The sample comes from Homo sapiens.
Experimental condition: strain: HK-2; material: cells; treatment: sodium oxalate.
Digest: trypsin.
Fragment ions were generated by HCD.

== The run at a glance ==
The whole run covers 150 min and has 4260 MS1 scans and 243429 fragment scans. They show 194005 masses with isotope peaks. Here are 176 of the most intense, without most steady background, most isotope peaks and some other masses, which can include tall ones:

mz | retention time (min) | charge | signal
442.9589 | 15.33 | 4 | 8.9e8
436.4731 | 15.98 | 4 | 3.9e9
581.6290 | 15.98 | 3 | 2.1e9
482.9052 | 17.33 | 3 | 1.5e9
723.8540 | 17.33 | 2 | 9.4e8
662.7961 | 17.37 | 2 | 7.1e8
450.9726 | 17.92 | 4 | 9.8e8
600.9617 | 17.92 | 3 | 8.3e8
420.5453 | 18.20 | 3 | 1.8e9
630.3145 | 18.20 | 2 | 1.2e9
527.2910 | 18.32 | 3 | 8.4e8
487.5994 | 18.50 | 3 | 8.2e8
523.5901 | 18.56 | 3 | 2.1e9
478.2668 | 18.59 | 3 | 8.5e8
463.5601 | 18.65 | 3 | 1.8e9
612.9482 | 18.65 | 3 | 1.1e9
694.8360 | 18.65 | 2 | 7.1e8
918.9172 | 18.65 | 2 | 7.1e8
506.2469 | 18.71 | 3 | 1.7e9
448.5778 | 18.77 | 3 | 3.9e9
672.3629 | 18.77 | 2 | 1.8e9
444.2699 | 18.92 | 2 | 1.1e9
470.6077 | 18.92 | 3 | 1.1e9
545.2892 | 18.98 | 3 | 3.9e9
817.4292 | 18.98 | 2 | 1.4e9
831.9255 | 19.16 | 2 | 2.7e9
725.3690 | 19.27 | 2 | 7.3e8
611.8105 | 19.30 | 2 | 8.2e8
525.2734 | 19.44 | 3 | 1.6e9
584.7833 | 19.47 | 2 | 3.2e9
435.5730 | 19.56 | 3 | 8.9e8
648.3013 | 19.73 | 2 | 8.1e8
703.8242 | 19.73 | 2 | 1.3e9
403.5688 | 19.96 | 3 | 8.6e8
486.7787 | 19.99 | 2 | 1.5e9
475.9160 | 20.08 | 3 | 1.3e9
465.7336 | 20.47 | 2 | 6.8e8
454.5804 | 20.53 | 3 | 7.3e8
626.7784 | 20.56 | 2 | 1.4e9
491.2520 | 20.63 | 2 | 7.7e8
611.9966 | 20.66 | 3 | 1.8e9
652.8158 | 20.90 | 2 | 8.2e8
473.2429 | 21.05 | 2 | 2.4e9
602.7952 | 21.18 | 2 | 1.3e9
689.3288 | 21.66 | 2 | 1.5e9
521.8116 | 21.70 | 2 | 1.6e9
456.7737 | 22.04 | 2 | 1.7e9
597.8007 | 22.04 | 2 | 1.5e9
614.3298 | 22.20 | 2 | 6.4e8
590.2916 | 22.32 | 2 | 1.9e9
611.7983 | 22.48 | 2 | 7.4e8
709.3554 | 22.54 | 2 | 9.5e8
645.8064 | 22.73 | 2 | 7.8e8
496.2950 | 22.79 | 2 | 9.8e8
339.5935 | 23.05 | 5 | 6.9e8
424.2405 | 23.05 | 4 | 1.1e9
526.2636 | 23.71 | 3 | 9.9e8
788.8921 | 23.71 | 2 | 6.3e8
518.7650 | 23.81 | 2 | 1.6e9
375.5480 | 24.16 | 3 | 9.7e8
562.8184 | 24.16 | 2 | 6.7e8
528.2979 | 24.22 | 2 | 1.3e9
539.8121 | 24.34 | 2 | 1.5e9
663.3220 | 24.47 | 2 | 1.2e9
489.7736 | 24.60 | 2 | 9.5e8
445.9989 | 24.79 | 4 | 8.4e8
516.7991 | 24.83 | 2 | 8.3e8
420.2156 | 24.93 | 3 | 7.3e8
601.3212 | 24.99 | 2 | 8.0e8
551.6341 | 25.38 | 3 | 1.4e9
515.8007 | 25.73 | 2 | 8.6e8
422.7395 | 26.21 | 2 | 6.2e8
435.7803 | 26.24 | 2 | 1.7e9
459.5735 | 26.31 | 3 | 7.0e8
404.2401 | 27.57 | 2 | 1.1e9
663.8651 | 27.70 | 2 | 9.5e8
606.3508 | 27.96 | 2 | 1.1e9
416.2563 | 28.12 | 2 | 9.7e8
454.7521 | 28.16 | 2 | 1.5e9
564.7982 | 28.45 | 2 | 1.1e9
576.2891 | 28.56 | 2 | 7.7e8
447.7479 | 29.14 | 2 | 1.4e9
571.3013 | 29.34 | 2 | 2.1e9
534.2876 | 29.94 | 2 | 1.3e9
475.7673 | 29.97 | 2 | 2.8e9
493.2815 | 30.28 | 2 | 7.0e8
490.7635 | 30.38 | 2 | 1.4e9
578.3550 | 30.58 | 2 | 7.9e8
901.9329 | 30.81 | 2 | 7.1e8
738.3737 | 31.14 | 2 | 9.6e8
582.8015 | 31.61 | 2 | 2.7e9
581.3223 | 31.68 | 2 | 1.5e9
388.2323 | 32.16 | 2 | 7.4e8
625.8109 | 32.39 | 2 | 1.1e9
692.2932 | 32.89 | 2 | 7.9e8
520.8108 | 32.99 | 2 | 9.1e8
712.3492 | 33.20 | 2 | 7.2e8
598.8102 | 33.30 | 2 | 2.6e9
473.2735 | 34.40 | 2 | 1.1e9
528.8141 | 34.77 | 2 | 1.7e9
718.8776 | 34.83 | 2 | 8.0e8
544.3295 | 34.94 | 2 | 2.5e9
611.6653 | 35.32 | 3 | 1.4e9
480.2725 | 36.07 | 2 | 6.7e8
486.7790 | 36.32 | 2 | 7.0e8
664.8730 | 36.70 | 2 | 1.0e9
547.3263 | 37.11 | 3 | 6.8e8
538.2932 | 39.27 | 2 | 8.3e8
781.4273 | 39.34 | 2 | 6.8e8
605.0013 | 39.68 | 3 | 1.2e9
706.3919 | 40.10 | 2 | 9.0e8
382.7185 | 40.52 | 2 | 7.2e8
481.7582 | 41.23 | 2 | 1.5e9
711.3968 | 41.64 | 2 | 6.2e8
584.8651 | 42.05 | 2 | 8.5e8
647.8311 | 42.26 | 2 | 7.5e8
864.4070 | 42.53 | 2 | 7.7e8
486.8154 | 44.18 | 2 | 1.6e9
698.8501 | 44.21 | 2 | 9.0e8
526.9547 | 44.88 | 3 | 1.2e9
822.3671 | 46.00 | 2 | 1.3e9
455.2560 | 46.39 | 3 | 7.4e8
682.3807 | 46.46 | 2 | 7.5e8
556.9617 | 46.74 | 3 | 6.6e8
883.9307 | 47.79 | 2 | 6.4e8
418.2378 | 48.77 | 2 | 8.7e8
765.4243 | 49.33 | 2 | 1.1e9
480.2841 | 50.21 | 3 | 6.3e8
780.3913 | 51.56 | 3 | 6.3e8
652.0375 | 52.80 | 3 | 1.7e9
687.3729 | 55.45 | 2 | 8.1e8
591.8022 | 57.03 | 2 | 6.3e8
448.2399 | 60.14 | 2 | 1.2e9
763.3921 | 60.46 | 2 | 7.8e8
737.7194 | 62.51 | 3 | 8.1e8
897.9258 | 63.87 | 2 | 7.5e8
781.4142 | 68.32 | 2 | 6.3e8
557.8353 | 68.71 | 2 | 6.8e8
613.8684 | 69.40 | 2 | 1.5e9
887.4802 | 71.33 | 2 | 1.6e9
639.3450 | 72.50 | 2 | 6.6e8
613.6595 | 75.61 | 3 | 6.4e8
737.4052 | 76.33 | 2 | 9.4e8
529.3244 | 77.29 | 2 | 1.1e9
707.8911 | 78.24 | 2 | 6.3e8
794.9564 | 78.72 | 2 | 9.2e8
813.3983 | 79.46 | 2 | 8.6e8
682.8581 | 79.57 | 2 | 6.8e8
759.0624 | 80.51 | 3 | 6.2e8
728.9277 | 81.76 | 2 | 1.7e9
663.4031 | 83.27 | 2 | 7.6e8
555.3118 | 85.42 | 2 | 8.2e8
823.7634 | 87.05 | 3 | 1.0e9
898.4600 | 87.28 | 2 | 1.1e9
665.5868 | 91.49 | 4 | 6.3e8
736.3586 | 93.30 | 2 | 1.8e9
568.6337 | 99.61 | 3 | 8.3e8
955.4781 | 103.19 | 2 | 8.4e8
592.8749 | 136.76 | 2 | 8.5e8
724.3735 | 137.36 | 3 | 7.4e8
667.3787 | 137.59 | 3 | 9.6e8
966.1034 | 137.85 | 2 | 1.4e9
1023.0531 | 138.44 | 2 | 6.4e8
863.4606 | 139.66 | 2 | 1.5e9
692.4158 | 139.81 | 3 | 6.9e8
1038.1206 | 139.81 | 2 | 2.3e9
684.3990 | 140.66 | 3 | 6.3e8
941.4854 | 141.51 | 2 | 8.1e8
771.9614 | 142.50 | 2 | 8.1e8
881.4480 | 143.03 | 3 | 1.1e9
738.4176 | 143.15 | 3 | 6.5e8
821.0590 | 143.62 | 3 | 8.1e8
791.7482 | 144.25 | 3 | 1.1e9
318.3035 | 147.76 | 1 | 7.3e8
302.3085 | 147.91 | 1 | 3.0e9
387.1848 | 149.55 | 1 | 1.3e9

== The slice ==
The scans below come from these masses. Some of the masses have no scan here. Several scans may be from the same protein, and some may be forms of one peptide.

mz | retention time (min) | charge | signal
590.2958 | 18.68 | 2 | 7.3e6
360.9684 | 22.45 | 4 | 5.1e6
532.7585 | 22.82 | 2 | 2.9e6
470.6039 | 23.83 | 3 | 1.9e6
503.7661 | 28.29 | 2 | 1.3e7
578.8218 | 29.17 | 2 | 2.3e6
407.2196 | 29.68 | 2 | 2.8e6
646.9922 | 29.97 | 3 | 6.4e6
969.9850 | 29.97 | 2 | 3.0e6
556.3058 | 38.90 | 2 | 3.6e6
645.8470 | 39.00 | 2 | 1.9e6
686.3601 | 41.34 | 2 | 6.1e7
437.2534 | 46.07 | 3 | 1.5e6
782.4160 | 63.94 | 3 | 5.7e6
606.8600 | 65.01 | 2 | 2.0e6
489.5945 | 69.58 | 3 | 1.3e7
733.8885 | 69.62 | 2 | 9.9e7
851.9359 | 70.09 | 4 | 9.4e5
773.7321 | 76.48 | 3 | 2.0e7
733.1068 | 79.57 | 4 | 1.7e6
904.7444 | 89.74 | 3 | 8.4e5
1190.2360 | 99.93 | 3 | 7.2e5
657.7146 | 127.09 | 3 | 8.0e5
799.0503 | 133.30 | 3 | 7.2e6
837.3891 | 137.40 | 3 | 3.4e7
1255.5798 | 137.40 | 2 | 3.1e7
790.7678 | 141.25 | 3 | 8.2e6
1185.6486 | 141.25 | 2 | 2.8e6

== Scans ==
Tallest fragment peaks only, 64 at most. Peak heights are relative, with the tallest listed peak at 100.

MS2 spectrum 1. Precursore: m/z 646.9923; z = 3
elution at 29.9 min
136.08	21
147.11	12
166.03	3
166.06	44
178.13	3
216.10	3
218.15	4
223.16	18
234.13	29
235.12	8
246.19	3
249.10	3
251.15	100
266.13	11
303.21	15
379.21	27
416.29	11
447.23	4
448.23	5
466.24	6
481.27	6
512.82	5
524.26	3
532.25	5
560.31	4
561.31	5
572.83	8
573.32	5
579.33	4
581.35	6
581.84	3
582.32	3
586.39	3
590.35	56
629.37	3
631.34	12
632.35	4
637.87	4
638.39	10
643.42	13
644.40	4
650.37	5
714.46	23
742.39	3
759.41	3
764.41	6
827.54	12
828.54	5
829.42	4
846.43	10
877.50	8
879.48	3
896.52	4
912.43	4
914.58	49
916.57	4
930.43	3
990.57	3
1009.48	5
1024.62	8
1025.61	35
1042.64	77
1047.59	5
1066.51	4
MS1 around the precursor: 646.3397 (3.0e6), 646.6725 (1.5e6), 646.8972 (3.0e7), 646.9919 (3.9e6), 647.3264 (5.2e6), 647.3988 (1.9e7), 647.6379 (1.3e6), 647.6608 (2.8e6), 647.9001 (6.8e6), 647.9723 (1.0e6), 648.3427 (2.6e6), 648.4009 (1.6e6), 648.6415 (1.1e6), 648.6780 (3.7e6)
Fragment matches: y1 = 147.11 | y2 = 218.15 | y4 = 447.23 | y5 = 560.31 | y6 = 631.34 | y7 = 759.41 | y8 = 846.43 | y9 = 1009.48 | b2 = 235.12 | b4 = 481.27 | b7 = 829.42 | b8 = 930.43 | y7-NH3 = 742.39 | b8-H2O = 912.43 | imm Y = 136.08
Best match: HPVFYQGTYSQALNDAK
P(correct): 90%
Source protein: FAS-associated factor 2 (FAF2, Q96CS3)

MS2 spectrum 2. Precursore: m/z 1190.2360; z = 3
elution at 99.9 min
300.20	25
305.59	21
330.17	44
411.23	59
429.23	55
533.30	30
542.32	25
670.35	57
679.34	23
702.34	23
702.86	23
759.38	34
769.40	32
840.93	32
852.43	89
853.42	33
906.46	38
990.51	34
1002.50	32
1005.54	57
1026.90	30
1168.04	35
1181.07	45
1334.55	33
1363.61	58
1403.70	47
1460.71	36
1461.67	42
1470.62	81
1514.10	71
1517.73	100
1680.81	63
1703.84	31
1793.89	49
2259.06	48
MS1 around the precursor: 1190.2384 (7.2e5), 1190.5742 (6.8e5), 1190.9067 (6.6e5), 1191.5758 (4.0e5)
Fragment matches: y5 = 533.30 | y6 = 670.35 | y8 = 906.46 | y9 = 1005.54 | y12 = 1403.70 | y13 = 1460.71 | y14 = 1517.73 | y14++ = 759.38 | y15 = 1680.81 | y16 = 1793.89 | b3 = 300.20 | b4 = 429.23 | b5 = 542.32 | y27-H2O++ = 1461.67
Best match: LVSELSGGTGGDEEEEWLYGGPWDVHVHSDLAK
P(correct): 90%
Source protein: Pre-mRNA 3'-end-processing factor FIP1 (FIP1L1, Q6UN15)

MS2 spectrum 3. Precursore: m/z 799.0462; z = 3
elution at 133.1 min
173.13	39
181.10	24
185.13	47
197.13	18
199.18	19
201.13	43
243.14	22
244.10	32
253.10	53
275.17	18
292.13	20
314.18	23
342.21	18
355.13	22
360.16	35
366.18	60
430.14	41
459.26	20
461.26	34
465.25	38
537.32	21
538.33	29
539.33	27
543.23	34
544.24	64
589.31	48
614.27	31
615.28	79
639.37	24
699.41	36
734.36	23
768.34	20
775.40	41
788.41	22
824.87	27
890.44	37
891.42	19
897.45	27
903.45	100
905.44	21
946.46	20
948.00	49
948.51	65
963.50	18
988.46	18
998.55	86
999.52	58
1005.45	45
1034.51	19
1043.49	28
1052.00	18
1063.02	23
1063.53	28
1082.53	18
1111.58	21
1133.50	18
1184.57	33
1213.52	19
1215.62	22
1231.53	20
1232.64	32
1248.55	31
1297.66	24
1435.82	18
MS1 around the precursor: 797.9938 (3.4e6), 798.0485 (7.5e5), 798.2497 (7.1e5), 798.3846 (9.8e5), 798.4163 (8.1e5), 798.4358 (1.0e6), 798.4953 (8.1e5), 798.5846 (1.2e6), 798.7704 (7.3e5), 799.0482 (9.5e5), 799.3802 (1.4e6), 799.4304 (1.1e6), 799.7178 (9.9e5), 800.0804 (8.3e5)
Fragment matches: y2 = 275.17 | y5 = 589.31 | y6 = 775.40 | y8 = 1005.45 | y9 = 1133.50 | y10 = 1248.55 | b4 = 459.26 | b8 = 903.45
Best match: YPVVSIEDPFDQDDWGAWQK
P(correct): 90%
Source protein: Alpha-enolase (ENO1, P06733)

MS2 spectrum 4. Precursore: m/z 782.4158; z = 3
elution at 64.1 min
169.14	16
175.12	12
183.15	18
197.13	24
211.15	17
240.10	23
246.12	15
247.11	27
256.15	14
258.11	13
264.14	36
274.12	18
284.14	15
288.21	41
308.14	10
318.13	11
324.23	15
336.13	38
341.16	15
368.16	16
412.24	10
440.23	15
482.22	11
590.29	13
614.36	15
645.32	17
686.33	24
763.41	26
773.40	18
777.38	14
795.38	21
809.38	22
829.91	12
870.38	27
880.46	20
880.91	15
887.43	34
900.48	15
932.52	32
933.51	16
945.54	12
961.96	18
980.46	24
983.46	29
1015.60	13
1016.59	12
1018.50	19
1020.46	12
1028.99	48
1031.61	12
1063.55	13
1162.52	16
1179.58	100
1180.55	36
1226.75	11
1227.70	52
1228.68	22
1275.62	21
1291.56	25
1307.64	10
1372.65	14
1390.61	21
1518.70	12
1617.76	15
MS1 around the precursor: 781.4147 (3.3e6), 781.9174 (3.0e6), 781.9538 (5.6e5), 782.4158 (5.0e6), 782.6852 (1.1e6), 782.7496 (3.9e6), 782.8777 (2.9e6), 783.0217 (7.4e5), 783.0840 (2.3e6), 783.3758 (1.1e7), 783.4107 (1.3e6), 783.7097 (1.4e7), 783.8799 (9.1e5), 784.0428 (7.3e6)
Fragment matches: y7 = 763.41 | y12 = 1372.65 | y15++ = 829.91 | y17++ = 961.96 | b2 = 197.13 | b19++ = 1018.50 | a2 = 169.14
Best match: VPILYTASQAC[+57.0215]LQHPDVAAYK
P(correct): 55%
Source protein: Catenin alpha-1 (CTNNA1, P35221), if the peptide is right

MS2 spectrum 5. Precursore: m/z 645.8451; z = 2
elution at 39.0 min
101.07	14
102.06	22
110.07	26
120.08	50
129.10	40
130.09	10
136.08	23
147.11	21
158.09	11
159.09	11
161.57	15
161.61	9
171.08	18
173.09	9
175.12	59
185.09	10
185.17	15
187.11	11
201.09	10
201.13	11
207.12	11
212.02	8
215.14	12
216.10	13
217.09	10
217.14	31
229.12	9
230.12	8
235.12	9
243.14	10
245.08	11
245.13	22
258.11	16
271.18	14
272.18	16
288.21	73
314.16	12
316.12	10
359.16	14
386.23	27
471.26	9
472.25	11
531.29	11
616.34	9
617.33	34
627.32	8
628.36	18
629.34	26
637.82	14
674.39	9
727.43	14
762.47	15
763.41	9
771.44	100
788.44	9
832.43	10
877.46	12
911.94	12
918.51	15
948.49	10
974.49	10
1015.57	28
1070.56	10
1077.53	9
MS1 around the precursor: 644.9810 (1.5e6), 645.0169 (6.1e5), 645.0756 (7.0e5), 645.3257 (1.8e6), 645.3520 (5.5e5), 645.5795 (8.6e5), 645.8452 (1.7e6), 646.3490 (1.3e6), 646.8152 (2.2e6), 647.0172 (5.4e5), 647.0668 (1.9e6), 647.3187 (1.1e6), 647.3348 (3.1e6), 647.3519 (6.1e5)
Fragment matches: y1 = 175.12 | y2 = 288.21 | y6 = 674.39 | y7 = 771.44 | y7++ = 386.23 | y8 = 918.51 | y9 = 1015.57 | y1-NH3 = 158.09 | y2-NH3 = 271.18 | imm F = 120.08
Best match: STSPFPTSTPLR
P(correct): 99%
Source protein: Chromatin assembly factor 1 subunit A (CHAF1A, Q13111)

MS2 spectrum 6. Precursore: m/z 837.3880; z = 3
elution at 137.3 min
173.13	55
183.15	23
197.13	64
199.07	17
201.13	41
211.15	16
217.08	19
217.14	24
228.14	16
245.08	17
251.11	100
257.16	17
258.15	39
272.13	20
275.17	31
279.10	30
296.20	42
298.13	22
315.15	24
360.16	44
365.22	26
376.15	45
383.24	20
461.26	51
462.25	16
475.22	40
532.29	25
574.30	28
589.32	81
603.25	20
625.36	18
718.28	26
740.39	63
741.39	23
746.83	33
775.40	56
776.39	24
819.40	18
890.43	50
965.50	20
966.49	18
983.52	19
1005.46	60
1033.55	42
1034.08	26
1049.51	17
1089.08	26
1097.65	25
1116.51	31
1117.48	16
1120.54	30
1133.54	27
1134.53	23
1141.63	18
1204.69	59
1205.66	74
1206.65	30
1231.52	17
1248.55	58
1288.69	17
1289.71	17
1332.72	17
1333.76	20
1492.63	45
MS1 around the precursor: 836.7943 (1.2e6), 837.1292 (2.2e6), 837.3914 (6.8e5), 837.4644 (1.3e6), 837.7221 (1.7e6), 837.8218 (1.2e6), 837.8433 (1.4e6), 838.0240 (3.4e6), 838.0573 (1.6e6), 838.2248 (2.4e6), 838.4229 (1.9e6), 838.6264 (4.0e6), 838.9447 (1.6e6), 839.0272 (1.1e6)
Against scan 3, the neutral mass is about 115.03 Da heavier. Recurring here: scan 3's y2, y5, y6, y8 and y10. Shifted by that mass: scan 3's b4 to 574.30 (b5 here).
Fragment matches: y2 = 275.17 | y3 = 461.26 | y4 = 532.29 | y5 = 589.32 | y6 = 775.40 | y7 = 890.43 | y8 = 1005.46 | y10 = 1248.55 | y12 = 1492.63 | y12++ = 746.83 | y19++ = 1116.51 | b2 = 279.10 | b3 = 376.15 | b4 = 475.22 | b5 = 574.30 | y2-H2O = 257.16 | y2-NH3 = 258.15 | y10-NH3 = 1231.52 | a2 = 251.11 | internal-PVV = 296.20 | internal-WGA = 315.15 | internal-DPF = 360.16 | internal-PFDQD = 603.25 | internal-PFDQDD = 718.28
Best match: DYPVVSIEDPFDQDDWGAWQK
P(correct): 99%
Source protein: Alpha-enolase (ENO1, P06733)

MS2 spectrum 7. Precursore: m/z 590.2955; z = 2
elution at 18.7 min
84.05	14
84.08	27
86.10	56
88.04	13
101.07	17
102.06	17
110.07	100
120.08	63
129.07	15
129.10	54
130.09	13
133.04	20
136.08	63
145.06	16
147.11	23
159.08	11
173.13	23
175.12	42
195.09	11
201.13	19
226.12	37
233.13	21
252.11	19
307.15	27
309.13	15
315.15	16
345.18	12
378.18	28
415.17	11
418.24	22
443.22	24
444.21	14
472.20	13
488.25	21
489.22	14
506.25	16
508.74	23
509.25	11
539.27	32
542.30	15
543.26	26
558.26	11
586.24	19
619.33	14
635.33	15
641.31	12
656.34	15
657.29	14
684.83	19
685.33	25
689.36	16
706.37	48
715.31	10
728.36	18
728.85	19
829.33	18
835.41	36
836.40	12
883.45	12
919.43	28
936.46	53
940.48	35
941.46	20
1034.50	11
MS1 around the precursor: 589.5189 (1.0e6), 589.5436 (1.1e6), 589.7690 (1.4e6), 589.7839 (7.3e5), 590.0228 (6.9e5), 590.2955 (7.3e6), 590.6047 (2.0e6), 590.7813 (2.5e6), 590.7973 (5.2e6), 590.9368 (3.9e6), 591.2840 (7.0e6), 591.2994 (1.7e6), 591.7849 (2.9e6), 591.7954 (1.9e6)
Fragment matches: y1 = 147.11 | y2 = 307.15 | y3 = 378.18 | y4 = 506.25 | y5 = 619.33 | y6 = 706.37 | y7 = 835.41 | y8 = 936.46 | b2 = 145.06 | b4 = 345.18 | y1-H2O = 129.10 | y1-NH3 = 130.09 | y4-NH3 = 489.22 | y8-NH3 = 919.43 | b3-H2O = 226.12 | b6-H2O = 543.26 | b7-H2O = 656.34 | imm E-H2O = 84.05 | imm K-NH3 = 84.08 | imm L/I = 86.10 | imm Q = 101.07 | imm E = 102.06 | imm C(cam) = 133.04
Best match: GSVTESIQAC[+57.0215]K
P(correct): 50%
Lower-ranked matches: GSVTESLQAC[+57.0215]K (prob. 50%)
The I/L forms fit the peaks equally well.
Source protein: Alpha-enolase (ENO1, P06733) (or a close relative)

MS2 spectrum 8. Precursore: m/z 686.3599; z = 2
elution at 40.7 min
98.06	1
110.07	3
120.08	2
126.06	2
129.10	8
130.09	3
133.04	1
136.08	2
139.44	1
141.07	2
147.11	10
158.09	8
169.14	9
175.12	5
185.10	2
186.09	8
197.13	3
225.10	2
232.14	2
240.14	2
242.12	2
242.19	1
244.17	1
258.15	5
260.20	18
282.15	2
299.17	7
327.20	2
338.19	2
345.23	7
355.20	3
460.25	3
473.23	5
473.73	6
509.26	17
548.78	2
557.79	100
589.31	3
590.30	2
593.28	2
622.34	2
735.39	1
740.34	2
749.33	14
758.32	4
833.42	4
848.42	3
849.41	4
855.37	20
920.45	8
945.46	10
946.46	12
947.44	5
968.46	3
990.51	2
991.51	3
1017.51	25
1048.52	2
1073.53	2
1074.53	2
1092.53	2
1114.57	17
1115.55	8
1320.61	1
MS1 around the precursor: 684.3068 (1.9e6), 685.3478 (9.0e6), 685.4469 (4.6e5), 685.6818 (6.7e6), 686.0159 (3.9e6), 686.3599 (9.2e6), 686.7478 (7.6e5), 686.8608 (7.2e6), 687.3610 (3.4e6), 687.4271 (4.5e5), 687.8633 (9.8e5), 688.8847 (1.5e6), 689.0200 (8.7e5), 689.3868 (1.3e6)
Fragment matches: y1 = 147.11 | y2 = 260.20 | y7 = 833.42 | y8 = 920.45 | y9 = 1017.51 | y9++ = 509.26 | y10 = 1114.57 | y10++ = 557.79 | b3 = 258.15 | b4 = 355.20 | y1-H2O = 129.10 | y1-NH3 = 130.09 | y2-H2O = 242.19 | y10-H2O++ = 548.78 | b3-H2O = 240.14 | a4 = 327.20 | internal-PS = 185.10 | internal-PSG = 242.12 | internal-PPS = 282.15
Best match: SGLPPSGSWQDLK
P(correct): 99%
Source protein: Serine/arginine-rich splicing factor 1 (SRSF1, Q07955) (or a close relative)

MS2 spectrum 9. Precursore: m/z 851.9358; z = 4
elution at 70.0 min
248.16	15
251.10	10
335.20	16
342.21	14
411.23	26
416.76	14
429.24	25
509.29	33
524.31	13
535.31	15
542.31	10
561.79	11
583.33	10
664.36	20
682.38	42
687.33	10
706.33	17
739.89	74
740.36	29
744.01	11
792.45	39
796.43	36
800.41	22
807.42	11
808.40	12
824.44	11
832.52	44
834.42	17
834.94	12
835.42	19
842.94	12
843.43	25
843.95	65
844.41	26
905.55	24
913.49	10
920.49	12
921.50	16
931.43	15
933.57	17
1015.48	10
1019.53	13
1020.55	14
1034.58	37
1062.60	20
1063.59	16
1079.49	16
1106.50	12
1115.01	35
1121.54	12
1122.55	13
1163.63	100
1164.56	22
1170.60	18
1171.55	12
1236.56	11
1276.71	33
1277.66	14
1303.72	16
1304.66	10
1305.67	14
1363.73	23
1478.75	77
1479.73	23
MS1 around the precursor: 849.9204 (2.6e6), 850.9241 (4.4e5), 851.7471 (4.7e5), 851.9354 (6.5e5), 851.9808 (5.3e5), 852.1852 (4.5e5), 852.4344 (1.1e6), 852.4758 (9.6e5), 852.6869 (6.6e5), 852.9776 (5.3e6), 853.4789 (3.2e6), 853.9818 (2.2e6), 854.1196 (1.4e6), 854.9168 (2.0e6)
Fragment matches: y4 = 509.29 | y7 = 832.52 | y7++ = 416.76 | y8 = 933.57 | y9 = 1062.60 | b18++ = 1079.49 | b19++ = 1115.01 | b20++ = 1171.55 | b19-NH3++ = 1106.50
Best match: LFEDLKEDDKTHEMEPAEAIETPLLPHQK picked at isotope +1
P(correct): 60%
Source protein: Helicase-like transcription factor (HLTF, Q14527), if the peptide is right

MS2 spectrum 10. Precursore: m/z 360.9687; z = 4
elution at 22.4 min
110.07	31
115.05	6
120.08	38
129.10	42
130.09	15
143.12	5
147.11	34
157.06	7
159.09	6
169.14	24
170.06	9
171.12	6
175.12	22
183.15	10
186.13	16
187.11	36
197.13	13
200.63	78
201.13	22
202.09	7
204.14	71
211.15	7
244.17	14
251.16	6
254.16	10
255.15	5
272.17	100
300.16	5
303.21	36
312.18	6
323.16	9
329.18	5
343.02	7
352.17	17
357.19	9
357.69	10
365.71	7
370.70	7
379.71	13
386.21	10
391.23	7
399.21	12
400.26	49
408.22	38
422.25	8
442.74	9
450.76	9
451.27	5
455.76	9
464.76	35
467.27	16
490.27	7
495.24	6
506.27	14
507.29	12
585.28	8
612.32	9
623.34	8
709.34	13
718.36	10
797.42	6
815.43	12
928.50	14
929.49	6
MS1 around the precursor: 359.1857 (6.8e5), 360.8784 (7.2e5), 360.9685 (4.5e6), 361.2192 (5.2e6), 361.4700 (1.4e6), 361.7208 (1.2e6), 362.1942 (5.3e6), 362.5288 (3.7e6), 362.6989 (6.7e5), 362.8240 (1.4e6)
Fragment matches: y1 = 147.11 | y2 = 204.14 | y3 = 303.21 | y4 = 400.26 | y4++ = 200.63 | b2 = 211.15 | b6++ = 329.18 | b7++ = 379.71 | b9 = 928.50 | b9++ = 464.76 | y1-H2O = 129.10 | y1-NH3 = 130.09 | y2-H2O = 186.13 | y2-NH3 = 187.11 | b7-H2O++ = 370.70 | b9-H2O++ = 455.76 | a2 = 183.15 | internal-LG-CO = 143.12 | internal-PV-CO = 169.14 | internal-LG = 171.12 | internal-PV = 197.13 | imm H = 110.07
Best match: LPTAHHTLGLPVGK
P(correct): 98%
Source protein: NADH-cytochrome b5 reductase 1 (CYB5R1, Q9UHQ9)

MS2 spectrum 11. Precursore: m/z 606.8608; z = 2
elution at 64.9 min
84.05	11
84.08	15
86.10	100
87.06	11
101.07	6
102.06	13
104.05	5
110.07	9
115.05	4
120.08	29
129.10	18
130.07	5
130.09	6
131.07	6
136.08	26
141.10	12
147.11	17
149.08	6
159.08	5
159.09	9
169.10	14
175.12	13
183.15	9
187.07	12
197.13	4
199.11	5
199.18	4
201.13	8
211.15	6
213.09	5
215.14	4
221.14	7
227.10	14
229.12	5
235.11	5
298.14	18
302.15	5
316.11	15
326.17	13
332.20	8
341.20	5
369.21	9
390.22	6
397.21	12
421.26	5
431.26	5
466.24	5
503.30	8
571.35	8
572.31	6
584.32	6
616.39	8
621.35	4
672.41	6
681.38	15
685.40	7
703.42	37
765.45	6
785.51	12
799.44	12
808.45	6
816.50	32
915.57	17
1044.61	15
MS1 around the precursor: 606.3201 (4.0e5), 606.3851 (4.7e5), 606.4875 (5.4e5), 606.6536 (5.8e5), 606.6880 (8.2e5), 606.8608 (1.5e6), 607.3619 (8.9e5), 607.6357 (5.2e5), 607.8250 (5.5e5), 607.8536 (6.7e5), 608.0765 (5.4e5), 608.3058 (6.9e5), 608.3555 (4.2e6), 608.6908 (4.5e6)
Fragment matches: y1 = 175.12 | y3 = 390.22 | y4 = 503.30 | y5 = 616.39 | y6 = 703.42 | y7 = 816.50 | y8 = 915.57 | y9 = 1044.61 | y10++ = 571.35 | b2 = 169.10 | b3 = 298.14 | b4 = 397.21 | y6-H2O = 685.40 | a2 = 141.10 | a4 = 369.21 | internal-PE-CO = 199.11 | internal-IS = 201.13 | internal-PE = 227.10 | internal-EV = 229.12 | internal-PEV = 326.17 | imm E-H2O = 84.05 | imm L/I = 86.10 | imm N = 87.06 | imm E = 102.06
Best match: APEVISLINTR
P(correct): 99%
Source protein: FAS-associated factor 2 (FAF2, Q96CS3)

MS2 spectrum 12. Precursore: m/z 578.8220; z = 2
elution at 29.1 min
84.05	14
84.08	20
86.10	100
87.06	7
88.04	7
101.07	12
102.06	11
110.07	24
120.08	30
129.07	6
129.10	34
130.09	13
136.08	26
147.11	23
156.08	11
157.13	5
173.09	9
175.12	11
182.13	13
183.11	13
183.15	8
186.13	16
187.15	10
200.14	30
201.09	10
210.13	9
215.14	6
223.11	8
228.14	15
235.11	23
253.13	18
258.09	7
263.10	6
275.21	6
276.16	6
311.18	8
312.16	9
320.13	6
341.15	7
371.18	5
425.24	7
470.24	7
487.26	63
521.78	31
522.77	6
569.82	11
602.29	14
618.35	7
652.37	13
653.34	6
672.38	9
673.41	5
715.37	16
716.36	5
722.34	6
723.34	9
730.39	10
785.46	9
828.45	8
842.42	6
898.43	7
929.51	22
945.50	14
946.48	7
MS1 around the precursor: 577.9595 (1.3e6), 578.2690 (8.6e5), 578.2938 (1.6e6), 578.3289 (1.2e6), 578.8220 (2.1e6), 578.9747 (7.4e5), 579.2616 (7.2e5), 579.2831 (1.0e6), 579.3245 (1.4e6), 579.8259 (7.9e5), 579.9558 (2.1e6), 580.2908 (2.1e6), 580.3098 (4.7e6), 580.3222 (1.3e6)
Fragment matches: y1 = 147.11 | y2 = 276.16 | y4 = 487.26 | y5 = 602.29 | y6 = 715.37 | y7 = 828.45 | y8 = 929.51 | b2 = 228.14 | y1-H2O = 129.10 | y1-NH3 = 130.09 | b2-H2O = 210.13 | b3-H2O = 311.18 | b3-NH3 = 312.16 | b4-NH3 = 425.24 | b6-H2O = 652.37 | a1 = 101.07 | a2 = 200.14 | parent-H2O++ = 569.82 | internal-TL-CO = 187.15 | internal-TL = 215.14 | imm E-H2O = 84.05 | imm K-NH3 = 84.08 | imm L/I = 86.10 | imm N = 87.06 | imm D = 88.04 | imm E = 102.06
Best match: QVTLLDPNEK
P(correct): 99%
Source protein: NADH-cytochrome b5 reductase 1 (CYB5R1, Q9UHQ9)

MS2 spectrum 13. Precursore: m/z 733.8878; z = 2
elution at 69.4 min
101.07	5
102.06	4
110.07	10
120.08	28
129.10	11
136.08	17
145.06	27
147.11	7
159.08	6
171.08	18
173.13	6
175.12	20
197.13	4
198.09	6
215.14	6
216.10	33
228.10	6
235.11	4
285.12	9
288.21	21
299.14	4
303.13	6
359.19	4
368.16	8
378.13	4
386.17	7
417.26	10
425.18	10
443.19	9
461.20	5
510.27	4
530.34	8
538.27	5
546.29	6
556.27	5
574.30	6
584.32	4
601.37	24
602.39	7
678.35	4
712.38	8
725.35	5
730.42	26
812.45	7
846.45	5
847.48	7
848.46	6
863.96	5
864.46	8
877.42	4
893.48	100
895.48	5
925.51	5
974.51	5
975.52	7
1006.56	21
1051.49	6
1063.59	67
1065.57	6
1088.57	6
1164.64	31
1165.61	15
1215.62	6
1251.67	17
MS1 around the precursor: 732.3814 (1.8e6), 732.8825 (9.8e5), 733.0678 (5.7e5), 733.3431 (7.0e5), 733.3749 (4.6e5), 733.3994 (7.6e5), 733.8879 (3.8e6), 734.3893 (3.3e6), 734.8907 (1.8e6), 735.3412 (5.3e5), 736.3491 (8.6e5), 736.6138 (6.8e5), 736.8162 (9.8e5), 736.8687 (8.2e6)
Fragment matches: y1 = 175.12 | y2 = 288.21 | y5 = 601.37 | y6 = 730.42 | y7 = 893.48 | y8 = 1006.56 | y9 = 1063.59 | y10 = 1164.64 | y11 = 1251.67 | b2 = 145.06 | b3 = 216.10 | b4 = 303.13 | b6 = 461.20 | b3-H2O = 198.09 | b5-H2O = 386.17 | b6-H2O = 443.19 | internal-AS = 159.08 | imm E = 102.06 | imm Y = 136.08
Best match: SGASTGIYEALELR
P(correct): 99%
Source protein: Alpha-enolase (ENO1, P06733) (or a close relative)

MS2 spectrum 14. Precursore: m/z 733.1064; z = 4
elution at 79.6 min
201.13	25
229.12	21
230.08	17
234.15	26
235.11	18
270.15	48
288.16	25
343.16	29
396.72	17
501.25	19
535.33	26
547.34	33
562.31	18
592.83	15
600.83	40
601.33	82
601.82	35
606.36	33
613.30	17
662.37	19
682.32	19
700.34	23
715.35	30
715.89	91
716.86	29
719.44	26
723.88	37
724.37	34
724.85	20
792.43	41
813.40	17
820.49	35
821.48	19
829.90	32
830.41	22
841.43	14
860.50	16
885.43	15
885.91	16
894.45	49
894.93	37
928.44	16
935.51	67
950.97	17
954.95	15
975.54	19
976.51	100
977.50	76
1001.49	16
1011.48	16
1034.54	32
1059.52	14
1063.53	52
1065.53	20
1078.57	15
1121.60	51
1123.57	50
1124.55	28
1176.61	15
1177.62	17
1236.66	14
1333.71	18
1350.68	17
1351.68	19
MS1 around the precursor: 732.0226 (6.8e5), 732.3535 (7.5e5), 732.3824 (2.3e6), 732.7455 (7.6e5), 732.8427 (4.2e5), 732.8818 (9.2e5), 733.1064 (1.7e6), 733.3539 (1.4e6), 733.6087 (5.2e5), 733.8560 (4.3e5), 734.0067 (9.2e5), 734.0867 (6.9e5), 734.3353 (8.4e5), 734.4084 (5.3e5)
Fragment matches: y4 = 547.34 | y5 = 662.37 | y8 = 977.50 | y9 = 1034.54 | y14++ = 829.90 | y16++ = 950.97 | y17++ = 1001.49 | b6 = 613.30 | b7 = 700.34 | b8 = 813.40 | b9 = 928.44 | y15-H2O++ = 885.43 | y15-NH3++ = 885.91 | b7-H2O = 682.32 | b10-H2O = 1011.48 | b11-H2O = 1124.55
Best match: SPDLEASLDTLENNC[+57.0215]HVGSDIDFRPK
P(correct): 90%
Source protein: Chromatin assembly factor 1 subunit A (CHAF1A, Q13111)

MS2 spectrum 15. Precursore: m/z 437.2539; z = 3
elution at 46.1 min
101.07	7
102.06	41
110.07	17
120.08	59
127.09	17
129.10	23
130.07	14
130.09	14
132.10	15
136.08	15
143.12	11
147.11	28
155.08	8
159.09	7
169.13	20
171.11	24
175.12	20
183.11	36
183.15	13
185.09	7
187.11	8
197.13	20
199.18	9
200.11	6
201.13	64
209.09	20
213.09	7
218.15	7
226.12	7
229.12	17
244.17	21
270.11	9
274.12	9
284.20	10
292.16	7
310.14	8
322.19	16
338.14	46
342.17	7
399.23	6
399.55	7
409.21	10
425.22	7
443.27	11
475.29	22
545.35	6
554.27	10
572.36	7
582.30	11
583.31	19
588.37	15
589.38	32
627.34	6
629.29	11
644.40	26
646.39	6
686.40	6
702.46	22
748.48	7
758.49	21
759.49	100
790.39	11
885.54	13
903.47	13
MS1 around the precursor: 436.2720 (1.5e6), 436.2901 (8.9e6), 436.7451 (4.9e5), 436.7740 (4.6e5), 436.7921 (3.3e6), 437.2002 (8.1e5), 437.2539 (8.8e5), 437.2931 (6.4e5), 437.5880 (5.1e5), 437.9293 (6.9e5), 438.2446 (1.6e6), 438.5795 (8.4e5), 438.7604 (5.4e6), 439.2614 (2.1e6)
Fragment matches: y1 = 175.12 | y3++ = 200.11 | y6 = 790.39 | y7 = 903.47 | y10+++ = 399.55 | a2 = 183.15 | imm H = 110.07 | imm Y = 136.08
Best match: LPPVLYDIHSR
P(correct): 90%
Source protein: DDB1- and CUL4-associated factor 5 (DCAF5, Q96JK2)

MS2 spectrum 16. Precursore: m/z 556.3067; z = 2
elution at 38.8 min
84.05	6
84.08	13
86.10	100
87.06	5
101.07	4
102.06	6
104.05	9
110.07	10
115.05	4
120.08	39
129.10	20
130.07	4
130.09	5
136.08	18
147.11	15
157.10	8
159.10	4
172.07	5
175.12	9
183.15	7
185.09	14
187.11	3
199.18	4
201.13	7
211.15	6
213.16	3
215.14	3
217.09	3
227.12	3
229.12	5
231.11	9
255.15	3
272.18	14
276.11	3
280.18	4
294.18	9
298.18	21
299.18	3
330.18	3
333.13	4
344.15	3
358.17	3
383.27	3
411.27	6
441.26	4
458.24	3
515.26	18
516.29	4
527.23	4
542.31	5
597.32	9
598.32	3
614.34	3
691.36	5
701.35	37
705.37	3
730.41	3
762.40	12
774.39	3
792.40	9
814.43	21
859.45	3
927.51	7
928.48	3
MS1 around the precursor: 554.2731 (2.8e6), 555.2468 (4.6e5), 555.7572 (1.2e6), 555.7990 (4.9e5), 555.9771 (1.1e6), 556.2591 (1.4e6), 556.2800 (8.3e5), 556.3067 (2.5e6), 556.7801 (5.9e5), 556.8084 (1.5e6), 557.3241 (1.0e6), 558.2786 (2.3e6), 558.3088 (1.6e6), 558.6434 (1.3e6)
Fragment matches: y1 = 175.12 | y2 = 272.18 | y4 = 458.24 | y5 = 515.26 | y6 = 701.35 | y7 = 814.43 | y8 = 927.51 | b2 = 185.09 | b3 = 298.18 | b4 = 411.27 | y2-NH3 = 255.15 | a2 = 157.10 | a4 = 383.27 | internal-GG-CO = 87.06 | internal-GG = 115.05 | internal-PI-CO = 183.15 | internal-PI = 211.15 | imm E-H2O = 84.05 | imm L/I = 86.10 | imm E = 102.06
Best match: SPIIWGGEPR
P(correct): 99%
Source protein: Acyl-coenzyme A thioesterase 2, mitochondrial (ACOT2, P49753) (or a close relative)

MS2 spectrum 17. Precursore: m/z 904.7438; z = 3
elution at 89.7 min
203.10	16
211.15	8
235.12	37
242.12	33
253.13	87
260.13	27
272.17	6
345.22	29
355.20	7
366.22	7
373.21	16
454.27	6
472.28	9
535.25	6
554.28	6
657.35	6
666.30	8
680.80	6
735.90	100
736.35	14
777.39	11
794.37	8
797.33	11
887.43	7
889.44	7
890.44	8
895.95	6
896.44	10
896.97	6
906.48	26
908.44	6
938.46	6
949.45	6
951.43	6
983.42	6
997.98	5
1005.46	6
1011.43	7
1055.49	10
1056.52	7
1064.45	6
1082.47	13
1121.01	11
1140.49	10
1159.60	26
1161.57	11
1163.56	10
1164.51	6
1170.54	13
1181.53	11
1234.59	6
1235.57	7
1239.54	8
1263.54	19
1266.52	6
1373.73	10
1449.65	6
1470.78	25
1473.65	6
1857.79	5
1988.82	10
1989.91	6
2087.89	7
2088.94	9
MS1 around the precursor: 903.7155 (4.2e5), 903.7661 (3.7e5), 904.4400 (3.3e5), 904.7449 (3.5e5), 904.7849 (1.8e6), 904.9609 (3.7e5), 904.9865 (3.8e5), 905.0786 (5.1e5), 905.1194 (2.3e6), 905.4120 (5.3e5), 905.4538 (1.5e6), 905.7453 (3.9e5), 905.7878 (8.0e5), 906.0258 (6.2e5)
Fragment matches: y5 = 535.25 | y6 = 666.30 | y7 = 797.33 | y9 = 1011.43 | y10 = 1140.49 | y11 = 1239.54 | y13 = 1449.65 | b9 = 1005.46 | b11 = 1263.54 | b12++ = 680.80 | b13 = 1473.65 | b17-H2O++ = 949.45
Best match: RGTSLMEDDEEPIVEDVMMSSEGR
P(correct): 90%
Source protein: Cohesin subunit SA-2 (STAG2, Q8N3U4)

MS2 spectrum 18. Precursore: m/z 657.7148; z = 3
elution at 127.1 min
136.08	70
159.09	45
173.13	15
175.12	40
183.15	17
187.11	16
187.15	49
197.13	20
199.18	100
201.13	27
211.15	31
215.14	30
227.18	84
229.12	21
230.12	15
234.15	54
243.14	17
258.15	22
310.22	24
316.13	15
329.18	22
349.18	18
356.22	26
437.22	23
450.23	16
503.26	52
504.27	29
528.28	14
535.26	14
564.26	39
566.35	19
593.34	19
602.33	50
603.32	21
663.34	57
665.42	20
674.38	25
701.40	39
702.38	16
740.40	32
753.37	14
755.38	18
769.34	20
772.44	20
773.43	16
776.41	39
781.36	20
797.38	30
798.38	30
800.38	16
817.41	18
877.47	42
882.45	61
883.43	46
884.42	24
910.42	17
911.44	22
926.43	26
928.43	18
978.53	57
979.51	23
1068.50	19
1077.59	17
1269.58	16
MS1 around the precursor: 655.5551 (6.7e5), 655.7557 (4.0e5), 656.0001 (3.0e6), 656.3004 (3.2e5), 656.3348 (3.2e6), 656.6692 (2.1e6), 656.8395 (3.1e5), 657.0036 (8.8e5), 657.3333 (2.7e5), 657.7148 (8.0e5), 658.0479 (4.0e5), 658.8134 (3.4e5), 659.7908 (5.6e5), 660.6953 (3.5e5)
Fragment matches: y2 = 234.15 | y5 = 564.26 | y6 = 663.34 | y7 = 776.41 | y8 = 877.47 | y10 = 1077.59 | y11++ = 603.32 | b2 = 227.18 | b3 = 356.22 | b5 = 566.35 | b6 = 665.42 | a2 = 199.18 | internal-PLV = 310.22 | internal-VTQ = 329.18
Best match: LLEPLVTQVTTLVNTN[+0.9840]SK
P(correct): 85%
Lower-ranked matches: LLEPLVTQVTTLVN[+0.9840]TNSK (prob. 15%)
The doubt is over which residue is modified.
Source protein: Catenin alpha-1 (CTNNA1, P35221)

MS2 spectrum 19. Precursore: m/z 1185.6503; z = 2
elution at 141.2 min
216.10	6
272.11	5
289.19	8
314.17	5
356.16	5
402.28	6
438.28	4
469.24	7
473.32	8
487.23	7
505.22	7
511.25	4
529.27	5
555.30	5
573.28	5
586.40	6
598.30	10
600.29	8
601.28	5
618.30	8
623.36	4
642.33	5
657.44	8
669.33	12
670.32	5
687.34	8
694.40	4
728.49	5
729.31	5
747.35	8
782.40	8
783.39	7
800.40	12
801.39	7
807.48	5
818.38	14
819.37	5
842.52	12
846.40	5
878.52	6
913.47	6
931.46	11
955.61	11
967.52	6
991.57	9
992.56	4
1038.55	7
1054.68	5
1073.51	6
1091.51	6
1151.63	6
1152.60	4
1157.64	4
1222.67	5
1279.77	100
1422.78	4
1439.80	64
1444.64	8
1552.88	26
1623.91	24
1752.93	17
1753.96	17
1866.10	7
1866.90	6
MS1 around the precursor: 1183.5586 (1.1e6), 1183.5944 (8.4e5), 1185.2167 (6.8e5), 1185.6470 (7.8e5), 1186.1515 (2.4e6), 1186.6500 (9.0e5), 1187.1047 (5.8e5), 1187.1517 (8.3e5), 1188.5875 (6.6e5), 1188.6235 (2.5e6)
Fragment matches: y3 = 289.19 | y4 = 402.28 | y5 = 473.32 | y6 = 586.40 | y7 = 657.44 | y8 = 728.49 | y9 = 842.52 | y10 = 955.61 | y11 = 1054.68 | y13 = 1279.77 | y14 = 1439.80 | y15 = 1552.88 | y16 = 1623.91 | y18 = 1866.10 | b5 = 505.22 | b6 = 618.30 | b7 = 747.35 | b8 = 818.38 | b9 = 931.46 | b10 = 1091.51 | y14-NH3 = 1422.78 | b3-H2O = 272.11 | b6-H2O = 600.29 | b6-NH3 = 601.28 | b9-H2O = 913.47 | b10-H2O = 1073.51 | internal-SQ = 216.10 | internal-PQVINA = 623.36
Best match: MSASQLEALC[+57.0215]PQVINAALALAAK
P(correct): 99%
Source protein: Catenin alpha-1 (CTNNA1, P35221)

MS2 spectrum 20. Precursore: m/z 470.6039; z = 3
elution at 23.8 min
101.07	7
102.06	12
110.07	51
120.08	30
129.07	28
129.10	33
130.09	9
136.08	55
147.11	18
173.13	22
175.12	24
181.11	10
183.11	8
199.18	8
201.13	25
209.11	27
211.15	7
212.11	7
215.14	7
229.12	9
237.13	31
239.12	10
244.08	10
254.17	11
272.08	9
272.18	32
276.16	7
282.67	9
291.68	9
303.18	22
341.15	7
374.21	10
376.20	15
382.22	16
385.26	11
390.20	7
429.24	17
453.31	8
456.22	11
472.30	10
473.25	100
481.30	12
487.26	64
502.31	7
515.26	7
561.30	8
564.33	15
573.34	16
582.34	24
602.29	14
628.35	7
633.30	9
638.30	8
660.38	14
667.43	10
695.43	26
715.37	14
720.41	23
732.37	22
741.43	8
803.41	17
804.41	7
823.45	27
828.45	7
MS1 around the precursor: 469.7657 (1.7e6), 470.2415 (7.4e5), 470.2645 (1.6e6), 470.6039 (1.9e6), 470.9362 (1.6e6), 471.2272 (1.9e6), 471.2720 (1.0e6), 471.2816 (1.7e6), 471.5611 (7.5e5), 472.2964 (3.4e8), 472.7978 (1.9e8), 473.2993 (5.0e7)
Against scan 12, this peptide measures about 253.16 Da heavier. Shared peaks include that scan's y1, y2, y4, y5, y6 and y7. Moved by the same mass: scan 12's b2 to 481.30 (b4 here).
Fragment matches: y1 = 147.11 | y2 = 276.16 | y3 = 390.20 | y4 = 487.26 | y5 = 602.29 | y6 = 715.37 | y7 = 828.45 | b2 = 254.17 | b3 = 382.22 | b4 = 481.30 | b5 = 582.34 | b5++ = 291.68 | b6 = 695.43 | y1-H2O = 129.10 | y1-NH3 = 130.09 | b5-H2O = 564.33 | b5-H2O++ = 282.67 | a6 = 667.43 | imm Q = 101.07 | imm E = 102.06
Best match: RPQVTLLDPNEK
P(correct): 99%
Source protein: NADH-cytochrome b5 reductase 1 (CYB5R1, Q9UHQ9)

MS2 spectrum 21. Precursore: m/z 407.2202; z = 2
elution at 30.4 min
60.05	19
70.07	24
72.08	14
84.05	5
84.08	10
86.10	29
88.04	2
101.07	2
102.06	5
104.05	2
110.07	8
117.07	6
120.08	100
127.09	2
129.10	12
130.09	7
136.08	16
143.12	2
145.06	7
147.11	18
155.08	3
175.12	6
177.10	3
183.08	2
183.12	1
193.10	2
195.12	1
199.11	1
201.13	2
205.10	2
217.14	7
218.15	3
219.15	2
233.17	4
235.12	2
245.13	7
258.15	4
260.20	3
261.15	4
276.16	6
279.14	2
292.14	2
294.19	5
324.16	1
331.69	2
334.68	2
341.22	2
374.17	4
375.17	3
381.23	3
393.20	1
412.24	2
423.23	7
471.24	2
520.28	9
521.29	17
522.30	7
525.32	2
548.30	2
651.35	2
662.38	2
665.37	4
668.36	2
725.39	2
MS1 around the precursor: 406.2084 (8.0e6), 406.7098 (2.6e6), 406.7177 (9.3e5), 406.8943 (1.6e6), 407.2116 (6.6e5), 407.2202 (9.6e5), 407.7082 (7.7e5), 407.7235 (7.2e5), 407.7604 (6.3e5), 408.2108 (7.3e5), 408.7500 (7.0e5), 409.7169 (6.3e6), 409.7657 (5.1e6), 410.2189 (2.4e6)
Fragment matches: y1 = 175.12 | y2 = 276.16 | y3 = 423.23 | y4 = 522.30 | b2 = 145.06 | a1 = 60.05 | a2 = 117.07 | imm V = 72.08 | imm F = 120.08
Best match: SGFVFTR
P(correct): 65%
Source protein: Helicase-like transcription factor (HLTF, Q14527), if the peptide is right

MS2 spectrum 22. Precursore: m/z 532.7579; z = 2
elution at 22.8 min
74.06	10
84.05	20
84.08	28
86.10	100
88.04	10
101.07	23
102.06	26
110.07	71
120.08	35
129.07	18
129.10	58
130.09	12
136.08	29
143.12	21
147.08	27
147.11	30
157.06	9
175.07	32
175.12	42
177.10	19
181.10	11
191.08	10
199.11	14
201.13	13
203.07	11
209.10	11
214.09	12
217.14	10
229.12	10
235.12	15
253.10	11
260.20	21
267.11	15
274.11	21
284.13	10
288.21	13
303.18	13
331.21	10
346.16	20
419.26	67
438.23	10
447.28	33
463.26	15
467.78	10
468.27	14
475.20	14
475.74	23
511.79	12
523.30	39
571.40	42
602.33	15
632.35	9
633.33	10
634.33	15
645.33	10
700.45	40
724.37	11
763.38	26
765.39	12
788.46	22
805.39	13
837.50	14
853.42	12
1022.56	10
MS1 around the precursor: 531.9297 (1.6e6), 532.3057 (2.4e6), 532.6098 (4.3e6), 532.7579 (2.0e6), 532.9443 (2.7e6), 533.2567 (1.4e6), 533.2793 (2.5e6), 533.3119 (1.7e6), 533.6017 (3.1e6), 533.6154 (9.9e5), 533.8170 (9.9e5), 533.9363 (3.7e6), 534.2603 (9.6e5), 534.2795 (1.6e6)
Fragment matches: y1 = 147.11 | y2 = 260.20 | y5 = 634.33 | y6 = 763.38 | b2 = 203.07 | y1-H2O = 129.10 | y1-NH3 = 130.09 | b3-H2O = 284.13 | a1 = 88.04 | a2 = 175.07 | imm E-H2O = 84.05 | imm K-NH3 = 84.08 | imm L/I = 86.10 | imm E = 102.06
Best match: DSVEENMLK
P(correct): 80%
Source protein: Helicase-like transcription factor (HLTF, Q14527), if the peptide is right

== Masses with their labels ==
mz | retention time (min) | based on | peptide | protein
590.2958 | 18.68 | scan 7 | GSVTESIQAC[+57.0215]K (I or L uncertain) | ENO1 (or a close relative)
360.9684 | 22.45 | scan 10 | LPTAHHTLGLPVGK | CYB5R1
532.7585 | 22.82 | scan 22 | DSVEENMLK (uncertain) | HLTF, if the peptide is right
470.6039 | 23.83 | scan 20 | RPQVTLLDPNEK | CYB5R1
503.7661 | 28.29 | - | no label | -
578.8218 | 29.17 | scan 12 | QVTLLDPNEK | CYB5R1
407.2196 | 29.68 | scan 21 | SGFVFTR (uncertain) | HLTF, if the peptide is right
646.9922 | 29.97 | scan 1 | HPVFYQGTYSQALNDAK | FAF2
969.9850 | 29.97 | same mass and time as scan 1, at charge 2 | HPVFYQGTYSQALNDAK | FAF2
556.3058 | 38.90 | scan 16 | SPIIWGGEPR | ACOT2 (or a close relative)
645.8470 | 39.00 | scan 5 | STSPFPTSTPLR | CHAF1A
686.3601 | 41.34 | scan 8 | SGLPPSGSWQDLK | SRSF1 (or a close relative)
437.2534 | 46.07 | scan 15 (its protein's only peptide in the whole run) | LPPVLYDIHSR | DCAF5 (rests on one peptide)
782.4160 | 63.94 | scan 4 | VPILYTASQAC[+57.0215]LQHPDVAAYK (uncertain) | CTNNA1, if the peptide is right
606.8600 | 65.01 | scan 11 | APEVISLINTR | FAF2
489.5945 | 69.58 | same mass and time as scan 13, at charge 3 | SGASTGIYEALELR | ENO1 (or a close relative)
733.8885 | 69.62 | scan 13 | SGASTGIYEALELR | ENO1 (or a close relative)
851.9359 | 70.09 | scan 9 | LFEDLKEDDKTHEMEPAEAIETPLLPHQK picked at isotope +1 (uncertain) | HLTF, if the peptide is right
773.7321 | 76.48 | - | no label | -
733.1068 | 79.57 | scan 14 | SPDLEASLDTLENNC[+57.0215]HVGSDIDFRPK | CHAF1A
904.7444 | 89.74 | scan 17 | RGTSLMEDDEEPIVEDVMMSSEGR | STAG2
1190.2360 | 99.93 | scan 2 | LVSELSGGTGGDEEEEWLYGGPWDVHVHSDLAK | FIP1L1
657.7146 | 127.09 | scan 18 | LLEPLVTQVTTLVNTN[+0.9840]SK (site uncertain) | CTNNA1
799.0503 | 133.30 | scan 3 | YPVVSIEDPFDQDDWGAWQK | ENO1
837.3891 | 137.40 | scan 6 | DYPVVSIEDPFDQDDWGAWQK | ENO1
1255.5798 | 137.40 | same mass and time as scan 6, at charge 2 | DYPVVSIEDPFDQDDWGAWQK | ENO1
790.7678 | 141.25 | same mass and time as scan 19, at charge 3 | MSASQLEALC[+57.0215]PQVINAALALAAK | CTNNA1
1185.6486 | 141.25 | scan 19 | MSASQLEALC[+57.0215]PQVINAALALAAK | CTNNA1

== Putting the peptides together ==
- Scans 1 and 11: 2 peptides of FAS-associated factor 2 (FAF2, Q96CS3). These scans cover residues 151-167 and 195-205 of its 445 residues.
- Scans 3, 6, 7 and 13: 4 peptides of Alpha-enolase (ENO1, P06733). These scans cover residues 37-50, 286-306 and 348-358 of its 434 residues. 2 of the peptides could also come from a close relative.
- Scans 5 and 14: 2 peptides of Chromatin assembly factor 1 subunit A (CHAF1A, Q13111). These scans cover residues 65-90 and 308-319 of its 956 residues.
- Scans 10, 12 and 20: 3 peptides of NADH-cytochrome b5 reductase 1 (CYB5R1, Q9UHQ9). These scans cover residues 35-46 and 68-81 of its 305 residues.
- Scans 18 and 19: 2 peptides of Catenin alpha-1 (CTNNA1, P35221). These scans cover residues 28-45 and 452-474 of its 906 residues. Scan 4 may belong here too.